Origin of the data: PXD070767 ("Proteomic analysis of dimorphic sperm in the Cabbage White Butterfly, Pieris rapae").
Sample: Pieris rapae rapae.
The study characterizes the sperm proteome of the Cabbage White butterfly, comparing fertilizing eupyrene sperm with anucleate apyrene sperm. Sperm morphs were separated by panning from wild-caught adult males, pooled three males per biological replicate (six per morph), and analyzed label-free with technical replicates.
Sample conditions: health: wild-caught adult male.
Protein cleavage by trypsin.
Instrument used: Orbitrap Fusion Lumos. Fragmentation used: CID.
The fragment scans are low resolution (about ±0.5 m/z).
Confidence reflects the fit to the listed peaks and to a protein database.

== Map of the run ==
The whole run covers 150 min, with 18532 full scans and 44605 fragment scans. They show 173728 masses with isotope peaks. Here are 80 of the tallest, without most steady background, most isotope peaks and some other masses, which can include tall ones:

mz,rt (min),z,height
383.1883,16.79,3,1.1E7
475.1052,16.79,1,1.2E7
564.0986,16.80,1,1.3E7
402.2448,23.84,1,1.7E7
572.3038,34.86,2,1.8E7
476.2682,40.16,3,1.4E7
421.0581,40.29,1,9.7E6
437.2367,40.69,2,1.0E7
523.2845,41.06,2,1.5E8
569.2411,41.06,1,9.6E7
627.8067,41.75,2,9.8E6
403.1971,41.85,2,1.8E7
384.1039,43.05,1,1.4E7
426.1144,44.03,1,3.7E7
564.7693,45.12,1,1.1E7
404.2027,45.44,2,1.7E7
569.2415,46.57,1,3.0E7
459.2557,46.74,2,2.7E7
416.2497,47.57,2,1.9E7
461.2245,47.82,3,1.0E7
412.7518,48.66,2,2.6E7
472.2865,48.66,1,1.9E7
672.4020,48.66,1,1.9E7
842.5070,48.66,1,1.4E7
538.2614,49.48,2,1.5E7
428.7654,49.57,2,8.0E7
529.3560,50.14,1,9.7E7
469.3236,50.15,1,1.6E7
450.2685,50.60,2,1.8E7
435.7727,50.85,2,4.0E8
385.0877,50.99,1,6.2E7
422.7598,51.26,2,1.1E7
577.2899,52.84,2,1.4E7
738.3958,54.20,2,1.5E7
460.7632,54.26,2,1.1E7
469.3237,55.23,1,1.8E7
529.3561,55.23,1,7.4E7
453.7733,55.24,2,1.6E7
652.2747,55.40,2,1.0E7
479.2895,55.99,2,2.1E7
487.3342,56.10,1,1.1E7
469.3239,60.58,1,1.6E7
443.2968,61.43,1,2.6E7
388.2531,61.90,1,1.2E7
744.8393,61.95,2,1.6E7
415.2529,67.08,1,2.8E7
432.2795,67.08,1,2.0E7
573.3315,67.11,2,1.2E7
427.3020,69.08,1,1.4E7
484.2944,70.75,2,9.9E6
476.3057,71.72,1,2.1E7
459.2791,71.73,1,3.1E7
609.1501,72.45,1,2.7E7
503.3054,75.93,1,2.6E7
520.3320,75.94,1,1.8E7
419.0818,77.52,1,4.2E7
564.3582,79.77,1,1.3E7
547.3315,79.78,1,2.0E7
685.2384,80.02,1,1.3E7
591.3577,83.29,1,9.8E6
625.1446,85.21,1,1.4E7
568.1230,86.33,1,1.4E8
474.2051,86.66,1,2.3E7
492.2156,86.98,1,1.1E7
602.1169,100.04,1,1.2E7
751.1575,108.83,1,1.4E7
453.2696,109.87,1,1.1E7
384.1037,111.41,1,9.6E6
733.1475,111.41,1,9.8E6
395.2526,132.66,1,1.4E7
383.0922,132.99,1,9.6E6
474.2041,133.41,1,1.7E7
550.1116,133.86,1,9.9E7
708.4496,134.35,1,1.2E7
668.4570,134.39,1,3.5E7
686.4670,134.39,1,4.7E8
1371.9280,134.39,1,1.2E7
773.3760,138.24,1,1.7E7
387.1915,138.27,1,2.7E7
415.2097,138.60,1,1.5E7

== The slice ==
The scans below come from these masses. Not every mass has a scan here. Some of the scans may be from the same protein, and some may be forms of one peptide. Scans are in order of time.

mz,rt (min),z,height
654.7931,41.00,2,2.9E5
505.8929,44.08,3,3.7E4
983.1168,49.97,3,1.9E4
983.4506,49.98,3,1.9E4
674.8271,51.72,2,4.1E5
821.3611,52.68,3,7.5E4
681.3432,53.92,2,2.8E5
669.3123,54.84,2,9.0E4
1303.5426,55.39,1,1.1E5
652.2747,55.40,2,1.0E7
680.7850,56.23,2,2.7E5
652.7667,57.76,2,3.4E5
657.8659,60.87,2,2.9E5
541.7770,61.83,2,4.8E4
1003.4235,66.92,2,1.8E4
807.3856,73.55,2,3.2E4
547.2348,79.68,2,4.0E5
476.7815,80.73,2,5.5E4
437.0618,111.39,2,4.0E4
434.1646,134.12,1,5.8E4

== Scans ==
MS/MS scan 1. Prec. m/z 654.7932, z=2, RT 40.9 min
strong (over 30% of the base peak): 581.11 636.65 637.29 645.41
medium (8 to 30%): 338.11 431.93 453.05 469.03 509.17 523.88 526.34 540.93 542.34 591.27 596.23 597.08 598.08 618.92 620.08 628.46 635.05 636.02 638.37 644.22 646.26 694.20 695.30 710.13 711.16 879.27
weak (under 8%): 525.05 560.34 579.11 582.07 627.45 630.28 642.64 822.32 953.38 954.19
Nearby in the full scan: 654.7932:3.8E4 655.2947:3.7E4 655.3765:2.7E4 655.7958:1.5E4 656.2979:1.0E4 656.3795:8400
Peptide call: EQNDQLQDYR
Estimated confidence: confident, 99%
From: Uncharacterized protein (PIBRA_LOCUS14461, A0A9P0U436, Pieris brassicae)
Peaks accounted for:
  338.11 y2
  453.05 y3
  469.03 b4-18
  526.34 y8^2
  581.11 y4
  582.07 y4 13C
  598.08 b5-17
  645.41 precursor-18^2
  694.20 y5
  695.30 y5 13C
  710.13 b6-18
  822.32 y6
  953.38 b8-18

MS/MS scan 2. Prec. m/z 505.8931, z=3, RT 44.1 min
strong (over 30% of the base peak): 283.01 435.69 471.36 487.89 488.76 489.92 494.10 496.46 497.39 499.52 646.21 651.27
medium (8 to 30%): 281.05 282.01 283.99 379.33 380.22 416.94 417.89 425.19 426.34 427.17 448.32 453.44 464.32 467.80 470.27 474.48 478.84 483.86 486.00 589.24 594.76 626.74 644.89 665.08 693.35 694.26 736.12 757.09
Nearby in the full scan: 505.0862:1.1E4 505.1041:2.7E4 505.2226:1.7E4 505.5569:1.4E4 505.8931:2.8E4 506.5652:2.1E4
Peptide call: MHEC(+57.02)AQLGGELDR
Estimated confidence: probable, 90%
From: Uncharacterized protein (PIBRA_LOCUS14461, A0A9P0U436, Pieris brassicae)
Peaks accounted for:
  379.33 b6^2
  435.69 b7^2
  464.32 b8^2
  483.86 b9-18^2
  589.24 y5
  646.21 y6
  757.09 b6

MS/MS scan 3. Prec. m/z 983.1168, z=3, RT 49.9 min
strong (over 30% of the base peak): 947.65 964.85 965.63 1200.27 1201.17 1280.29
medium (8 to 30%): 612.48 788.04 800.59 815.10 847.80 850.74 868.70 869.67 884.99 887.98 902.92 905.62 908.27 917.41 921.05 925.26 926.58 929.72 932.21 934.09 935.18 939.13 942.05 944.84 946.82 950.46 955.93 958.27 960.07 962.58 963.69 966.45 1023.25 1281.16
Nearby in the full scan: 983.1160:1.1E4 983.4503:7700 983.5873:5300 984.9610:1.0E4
Peptide call: AC(+57.02)GVC(+57.02)PPC(+57.02)PAPC(+57.02)NPNAPPTPAEKEVQK isolated at M+1
Estimated confidence: possible, 60%
From: Uncharacterized protein (PIBRA_LOCUS14461, A0A9P0U436, Pieris brassicae), if the peptide is right
Peaks accounted for:
  612.48 y11^2
  800.59 y22^3
  939.13 y17^2
  950.46 b18-18^2
  1023.25 y19^2
  1200.27 y22^2
  1280.29 y23^2

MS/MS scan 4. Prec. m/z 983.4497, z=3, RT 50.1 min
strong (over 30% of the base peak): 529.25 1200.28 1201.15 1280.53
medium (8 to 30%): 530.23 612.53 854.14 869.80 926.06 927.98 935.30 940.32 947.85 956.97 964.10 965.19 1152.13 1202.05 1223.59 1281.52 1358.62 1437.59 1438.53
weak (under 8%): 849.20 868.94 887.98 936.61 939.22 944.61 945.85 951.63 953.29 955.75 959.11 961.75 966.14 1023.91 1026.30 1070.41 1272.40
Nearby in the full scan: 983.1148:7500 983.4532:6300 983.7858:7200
Peptide call: AC(+57.02)GVC(+57.02)PPC(+57.02)PAPC(+57.02)NPN(+0.98)APPTPAEKEVQK isolated at M+1
Estimated confidence: unlikely, 35%
Close rivals: AC(+57.02)GVC(+57.02)PPC(+57.02)PAPC(+57.02)NPNAPPTPAEKEVQK isolated at M+2 - unlikely, 25%; AC(+57.02)GVC(+57.02)PPC(+57.02)PAPC(+57.02)N(+0.98)PNAPPTPAEKEVQK isolated at M+1 - unlikely, 20%
Either deamidation, or the instrument picked a heavier isotope.
From: Uncharacterized protein (PIBRA_LOCUS14461, A0A9P0U436, Pieris brassicae), if the peptide is right
Peaks accounted for (best match):
  612.53 y11^2
  854.14 y23^3 or b16-18^2
  1023.91 y19^2
  1070.41 b10
  1152.13 y21^2
  1200.28 y22^2
  1223.59 y11
  1280.53 y23^2
  1358.62 y25^2

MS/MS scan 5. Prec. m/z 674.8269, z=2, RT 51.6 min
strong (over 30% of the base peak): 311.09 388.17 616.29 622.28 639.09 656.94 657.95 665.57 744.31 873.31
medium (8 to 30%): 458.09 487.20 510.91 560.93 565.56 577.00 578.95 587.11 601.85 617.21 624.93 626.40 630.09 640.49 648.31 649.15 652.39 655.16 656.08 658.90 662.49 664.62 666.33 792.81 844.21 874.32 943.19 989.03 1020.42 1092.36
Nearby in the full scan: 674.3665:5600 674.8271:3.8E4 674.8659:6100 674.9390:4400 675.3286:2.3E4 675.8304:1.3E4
Peptide call: EQAFEQEVNVR
Estimated confidence: confident, 99%
From: Uncharacterized protein (PIBRA_LOCUS14461, A0A9P0U436, Pieris brassicae)
Peaks accounted for:
  311.09 b3-18
  388.17 y3
  458.09 b4-18
  487.20 y4
  510.91 y8^2
  587.11 b5-18
  616.29 y5
  617.21 y5 13C
  665.57 precursor-18^2
  744.31 y6
  844.21 b7-18
  873.31 y7
  874.32 y7 13C
  1020.42 y8

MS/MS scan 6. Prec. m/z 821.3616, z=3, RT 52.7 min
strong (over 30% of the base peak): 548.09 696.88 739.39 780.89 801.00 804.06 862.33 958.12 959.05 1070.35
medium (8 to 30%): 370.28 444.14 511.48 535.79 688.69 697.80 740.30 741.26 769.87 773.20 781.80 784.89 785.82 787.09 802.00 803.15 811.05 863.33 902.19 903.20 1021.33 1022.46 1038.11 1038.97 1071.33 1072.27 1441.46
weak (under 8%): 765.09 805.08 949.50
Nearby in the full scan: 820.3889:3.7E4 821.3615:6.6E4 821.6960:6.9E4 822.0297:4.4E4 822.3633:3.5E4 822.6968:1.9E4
Peptide call: AC(+57.02)GVC(+57.02)PPC(+57.02)PAPC(+57.02)NPNAPPTPAEK
Estimated confidence: probable, 90%
From: Uncharacterized protein (PIBRA_LOCUS14461, A0A9P0U436, Pieris brassicae)
Peaks accounted for:
  370.28 y7^2
  444.14 y4
  511.48 y10^2
  535.79 b10^2
  548.09 b5
  696.88 y13^2
  739.39 y7
  740.30 y7 13C
  769.87 b14^2
  780.89 y15^2
  862.33 b16^2
  902.19 b8
  903.20 b8 13C
  958.12 y18^2
  1021.33 y10
  1038.11 y19^2
  1070.35 b10
  1071.33 b10 13C
  1441.46 b13

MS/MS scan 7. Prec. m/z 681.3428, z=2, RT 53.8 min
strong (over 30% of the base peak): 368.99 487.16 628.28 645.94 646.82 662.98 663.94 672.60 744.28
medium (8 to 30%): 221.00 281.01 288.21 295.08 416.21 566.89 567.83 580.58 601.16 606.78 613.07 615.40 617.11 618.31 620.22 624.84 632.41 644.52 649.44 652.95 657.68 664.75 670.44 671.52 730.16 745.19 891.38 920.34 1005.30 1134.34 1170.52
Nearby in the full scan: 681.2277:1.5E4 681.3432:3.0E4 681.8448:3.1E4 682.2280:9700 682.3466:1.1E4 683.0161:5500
Peptide call: LNENFEQAQLR
Estimated confidence: confident, 99%
From: Uncharacterized protein (PIBRA_LOCUS14461, A0A9P0U436, Pieris brassicae)
Peaks accounted for:
  288.21 y2
  416.21 y3
  487.16 y4
  567.83 y9^2
  601.16 b5-17
  615.40 y5
  618.31 b5
  624.84 y10^2
  672.60 precursor-18^2
  730.16 b6-17
  744.28 y6
  745.19 y6 13C
  891.38 y7
  1005.30 y8
  1134.34 y9
  1170.52 b10-17

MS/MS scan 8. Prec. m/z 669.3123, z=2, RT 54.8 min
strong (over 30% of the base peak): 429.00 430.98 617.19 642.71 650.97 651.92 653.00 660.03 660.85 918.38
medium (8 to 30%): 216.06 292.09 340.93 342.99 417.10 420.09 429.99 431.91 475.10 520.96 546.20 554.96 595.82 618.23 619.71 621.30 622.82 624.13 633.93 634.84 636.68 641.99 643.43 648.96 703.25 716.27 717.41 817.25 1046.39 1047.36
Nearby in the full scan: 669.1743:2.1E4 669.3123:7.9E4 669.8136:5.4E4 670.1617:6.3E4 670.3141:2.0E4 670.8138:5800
Peptide call: C(+57.02)MQTTVAELER
Estimated confidence: confident, 99%
From: Uncharacterized protein (PIBRA_LOCUS14461, A0A9P0U436, Pieris brassicae)
Peaks accounted for:
  292.09 b2
  417.10 y3
  420.09 b3
  520.96 b4
  546.20 y4
  617.19 y5
  618.23 y5 13C
  660.03 precursor-18^2
  703.25 b6-18
  716.27 y6
  817.25 y7
  918.38 y8
  1046.39 y9

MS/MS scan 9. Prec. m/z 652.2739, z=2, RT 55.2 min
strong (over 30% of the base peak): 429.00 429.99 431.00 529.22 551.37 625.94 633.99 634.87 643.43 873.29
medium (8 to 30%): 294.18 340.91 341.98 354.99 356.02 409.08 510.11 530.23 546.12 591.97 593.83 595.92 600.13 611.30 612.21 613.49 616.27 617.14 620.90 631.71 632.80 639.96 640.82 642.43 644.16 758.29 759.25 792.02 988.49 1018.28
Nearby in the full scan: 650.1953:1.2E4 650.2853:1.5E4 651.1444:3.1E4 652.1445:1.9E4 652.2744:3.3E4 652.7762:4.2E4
Peptide call: SDNNDFTTDFK
Estimated confidence: confident, 99%
From: Uncharacterized protein (A0A220K8M7, Pieris rapae)
Peaks accounted for:
  294.18 y2
  409.08 y3
  510.11 y4
  546.12 b5
  551.37 y9^2
  611.30 y5
  643.43 precursor-18^2
  758.29 y6
  873.29 y7

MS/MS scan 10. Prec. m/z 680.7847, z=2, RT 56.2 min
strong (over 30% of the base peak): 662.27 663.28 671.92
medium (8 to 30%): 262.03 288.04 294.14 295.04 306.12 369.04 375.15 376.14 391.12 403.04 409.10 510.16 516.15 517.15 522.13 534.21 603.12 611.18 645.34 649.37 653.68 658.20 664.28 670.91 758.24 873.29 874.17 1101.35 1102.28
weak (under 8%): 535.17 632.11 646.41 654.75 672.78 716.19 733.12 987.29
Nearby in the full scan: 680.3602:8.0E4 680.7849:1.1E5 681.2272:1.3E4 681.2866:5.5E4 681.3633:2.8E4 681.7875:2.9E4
Compared with scan 9, the neutral mass is about 57.02 Da heavier. Recurring here: that scan's y2, y3, y4, y5, y6 and y7. Moved by the same mass: scan 9's b5 to 603.12.
Peptide call: (+57.02)-SDNNDFTTDFK
Estimated confidence: likely, 70%
From: Uncharacterized protein (A0A220K8M7, Pieris rapae), if the peptide is right
Peaks accounted for:
  294.14 y2
  306.12 y5^2
  391.12 y3-18
  409.10 y3
  510.16 y4
  603.12 b5
  611.18 y5
  671.92 precursor-18^2
  733.12 b6-17
  758.24 y6
  873.29 y7
  987.29 y8
  1101.35 y9
  1102.28 y9 13C

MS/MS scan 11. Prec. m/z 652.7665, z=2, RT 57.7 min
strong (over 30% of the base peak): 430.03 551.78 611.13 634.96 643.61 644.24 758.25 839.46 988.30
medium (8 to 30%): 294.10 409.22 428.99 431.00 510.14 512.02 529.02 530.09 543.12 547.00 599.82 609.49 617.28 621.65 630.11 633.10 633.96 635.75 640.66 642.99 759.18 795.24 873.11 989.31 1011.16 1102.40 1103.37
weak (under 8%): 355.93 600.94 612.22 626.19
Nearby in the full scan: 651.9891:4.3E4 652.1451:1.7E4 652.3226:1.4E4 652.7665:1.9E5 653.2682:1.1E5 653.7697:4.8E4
Against scan 9, the neutral mass is about 0.99 Da heavier. The peaks in common include scan 9's y2, y3, y4, y5, y6 and y9^2.
Peptide call: SDNN(+0.98)DFTTDFK
Estimated confidence: likely, 80%
Close rivals: SDN(+0.98)NDFTTDFK - unlikely, 20%
These differ only in where the modification sits.
From: Uncharacterized protein (A0A220K8M7, Pieris rapae)
Peaks accounted for (best match):
  294.10 y2
  409.22 y3
  510.14 y4
  529.02 b5-18
  530.09 b5-17
  547.00 b5
  551.78 y9^2
  611.13 y5
  612.22 y5 13C
  643.61 precursor-18^2
  758.25 y6
  795.24 b7
  988.30 y8
  989.31 y8 13C
  1011.16 b9
  1102.40 y9
  1103.37 y9 13C

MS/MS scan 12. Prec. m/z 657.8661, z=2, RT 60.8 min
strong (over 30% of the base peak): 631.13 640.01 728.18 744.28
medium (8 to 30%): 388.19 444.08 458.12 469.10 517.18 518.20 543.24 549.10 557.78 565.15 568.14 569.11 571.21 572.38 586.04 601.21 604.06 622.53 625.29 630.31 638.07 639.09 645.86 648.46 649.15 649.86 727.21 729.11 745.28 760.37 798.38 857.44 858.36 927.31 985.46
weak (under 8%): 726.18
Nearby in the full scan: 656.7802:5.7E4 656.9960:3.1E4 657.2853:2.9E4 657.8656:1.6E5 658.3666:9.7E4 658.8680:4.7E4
Peptide call: ISEQINLEIQK
Estimated confidence: confident, 99%
From: Uncharacterized protein (PIBRA_LOCUS14461, A0A9P0U436, Pieris brassicae)
Peaks accounted for:
  388.19 y3
  458.12 b4
  517.18 y4
  518.20 y4 13C
  543.24 a5
  557.78 y9^2
  571.21 b5
  601.21 y10^2
  630.31 y5
  726.18 y6-18
  744.28 y6
  745.28 y6 13C
  798.38 b7
  857.44 y7
  858.36 y7 13C
  927.31 b8
  985.46 y8

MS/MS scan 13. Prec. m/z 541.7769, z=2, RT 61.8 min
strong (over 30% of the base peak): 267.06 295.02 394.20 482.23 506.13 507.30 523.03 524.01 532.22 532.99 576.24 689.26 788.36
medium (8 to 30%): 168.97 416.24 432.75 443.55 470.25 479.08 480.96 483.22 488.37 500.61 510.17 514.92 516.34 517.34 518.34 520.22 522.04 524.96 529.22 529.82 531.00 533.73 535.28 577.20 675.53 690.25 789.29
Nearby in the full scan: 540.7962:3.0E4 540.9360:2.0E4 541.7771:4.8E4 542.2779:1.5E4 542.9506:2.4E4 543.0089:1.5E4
Peptide call: MYVIC(+57.02)GAIR
Estimated confidence: confident, 99%
From: 40S ribosomal protein S21 (PMACD_LOCUS2, A0A821KNR2, Pieris macdunnoughi)
Peaks accounted for:
  267.06 a2
  295.02 b2
  394.20 b3
  416.24 y4
  576.24 y5
  577.20 y5 13C
  689.26 y6
  690.25 y6 13C
  788.36 y7
  789.29 y7 13C

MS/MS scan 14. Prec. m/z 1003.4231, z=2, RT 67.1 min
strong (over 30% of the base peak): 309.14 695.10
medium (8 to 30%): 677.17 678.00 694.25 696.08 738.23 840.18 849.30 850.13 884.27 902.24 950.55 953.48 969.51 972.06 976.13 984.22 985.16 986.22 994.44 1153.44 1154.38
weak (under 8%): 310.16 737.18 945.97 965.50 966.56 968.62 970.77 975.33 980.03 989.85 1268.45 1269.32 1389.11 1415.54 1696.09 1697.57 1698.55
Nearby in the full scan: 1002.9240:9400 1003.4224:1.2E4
Peptide call: SDSWNFDGENDKNMFAK isolated at M+1
Estimated confidence: probable, 90%
From: Uncharacterized protein (A0A220K8M7, Pieris rapae)
Peaks accounted for:
  737.18 b6
  738.23 y6
  849.30 y14-18^2
  902.24 y15^2
  950.55 y16-18^2 or y8-17
  1153.44 y10
  1268.45 y11
  1269.32 y11 13C
  1415.54 y12
  1697.57 y14-18
  1698.55 y14-18 13C

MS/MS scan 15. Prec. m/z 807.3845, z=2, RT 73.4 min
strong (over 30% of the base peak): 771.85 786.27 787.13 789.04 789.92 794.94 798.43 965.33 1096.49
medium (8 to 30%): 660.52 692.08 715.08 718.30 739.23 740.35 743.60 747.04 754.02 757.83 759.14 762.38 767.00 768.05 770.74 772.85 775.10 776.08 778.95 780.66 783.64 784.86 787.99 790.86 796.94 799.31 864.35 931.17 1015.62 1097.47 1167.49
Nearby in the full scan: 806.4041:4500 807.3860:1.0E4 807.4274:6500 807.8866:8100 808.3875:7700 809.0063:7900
Peptide call: FEGLAMTTNMNLGSK
Estimated confidence: probable, 90%
From: Uncharacterized protein (PIBRA_LOCUS14461, A0A9P0U436, Pieris brassicae)
Peaks accounted for:
  798.43 precursor-18^2
  864.35 y8
  965.33 y9
  1096.49 y10
  1097.47 y10 13C
  1167.49 y11

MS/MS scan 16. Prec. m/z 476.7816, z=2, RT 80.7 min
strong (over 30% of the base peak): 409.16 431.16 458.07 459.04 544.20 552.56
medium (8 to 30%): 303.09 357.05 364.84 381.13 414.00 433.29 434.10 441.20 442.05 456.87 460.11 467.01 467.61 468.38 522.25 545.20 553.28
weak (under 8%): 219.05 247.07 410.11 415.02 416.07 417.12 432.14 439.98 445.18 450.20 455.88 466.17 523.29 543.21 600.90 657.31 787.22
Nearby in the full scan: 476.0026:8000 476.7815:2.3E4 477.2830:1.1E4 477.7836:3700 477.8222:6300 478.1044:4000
Peptide call: (-17.03)-QIALLQQR
Estimated confidence: confident, 99%
From: Uncharacterized protein (PIBRA_LOCUS14461, A0A9P0U436, Pieris brassicae)
Peaks accounted for:
  303.09 y2
  364.84 y6^2
  409.16 b4
  410.11 b4 13C
  431.16 y3
  432.14 y3 13C
  467.61 precursor-18^2
  522.25 b5
  523.29 b5 13C
  544.20 y4
  545.20 y4 13C
  657.31 y5

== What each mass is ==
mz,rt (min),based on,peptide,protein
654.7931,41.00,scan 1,EQNDQLQDYR,Uncharacterized protein (A0A9P0U436)
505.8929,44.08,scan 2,MHEC(+57.02)AQLGGELDR,Uncharacterized protein (A0A9P0U436)
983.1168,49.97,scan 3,AC(+57.02)GVC(+57.02)PPC(+57.02)PAPC(+57.02)NPNAPPTPAEKEVQK isolated at M+1 (uncertain),"Uncharacterized protein (A0A9P0U436), if the peptide is right"
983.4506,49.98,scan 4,AC(+57.02)GVC(+57.02)PPC(+57.02)PAPC(+57.02)NPN(+0.98)APPTPAEKEVQK isolated at M+1 (only a guess),"Uncharacterized protein (A0A9P0U436), if the peptide is right"
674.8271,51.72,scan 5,EQAFEQEVNVR,Uncharacterized protein (A0A9P0U436)
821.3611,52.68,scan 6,AC(+57.02)GVC(+57.02)PPC(+57.02)PAPC(+57.02)NPNAPPTPAEK,Uncharacterized protein (A0A9P0U436)
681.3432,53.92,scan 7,LNENFEQAQLR,Uncharacterized protein (A0A9P0U436)
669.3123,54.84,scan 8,C(+57.02)MQTTVAELER,Uncharacterized protein (A0A9P0U436)
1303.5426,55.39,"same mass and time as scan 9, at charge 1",SDNNDFTTDFK,Uncharacterized protein (A0A220K8M7)
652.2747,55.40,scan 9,SDNNDFTTDFK,Uncharacterized protein (A0A220K8M7)
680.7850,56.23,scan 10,(+57.02)-SDNNDFTTDFK (uncertain),"Uncharacterized protein (A0A220K8M7), if the peptide is right"
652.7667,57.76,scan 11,SDNN(+0.98)DFTTDFK (site uncertain),Uncharacterized protein (A0A220K8M7)
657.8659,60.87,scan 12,ISEQINLEIQK,Uncharacterized protein (A0A9P0U436)
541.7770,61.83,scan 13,MYVIC(+57.02)GAIR,40S ribosomal protein S21 (A0A821KNR2)
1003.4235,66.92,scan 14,SDSWNFDGENDKNMFAK isolated at M+1,Uncharacterized protein (A0A220K8M7)
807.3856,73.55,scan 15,FEGLAMTTNMNLGSK,Uncharacterized protein (A0A9P0U436)
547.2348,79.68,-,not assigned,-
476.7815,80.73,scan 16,(-17.03)-QIALLQQR,Uncharacterized protein (A0A9P0U436)
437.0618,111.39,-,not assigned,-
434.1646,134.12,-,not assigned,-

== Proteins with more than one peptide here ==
- Scans 1, 2, 5, 6, 7, 8, 12, 15 and 16: 9 peptides of Uncharacterized protein (PIBRA_LOCUS14461, A0A9P0U436, Pieris brassicae). These scans cover residues 429-451, 509-534, 556-565, 592-602, 684-691, 731-743, 765-775 and 805-815 of its 852 residues. Scans 3 and 4 may belong here too.
- Scans 9, 11 and 14: 2 peptides of Uncharacterized protein (A0A220K8M7, Pieris rapae). These scans cover residues 30-57 of its 247 residues. Scan 10 may belong here too.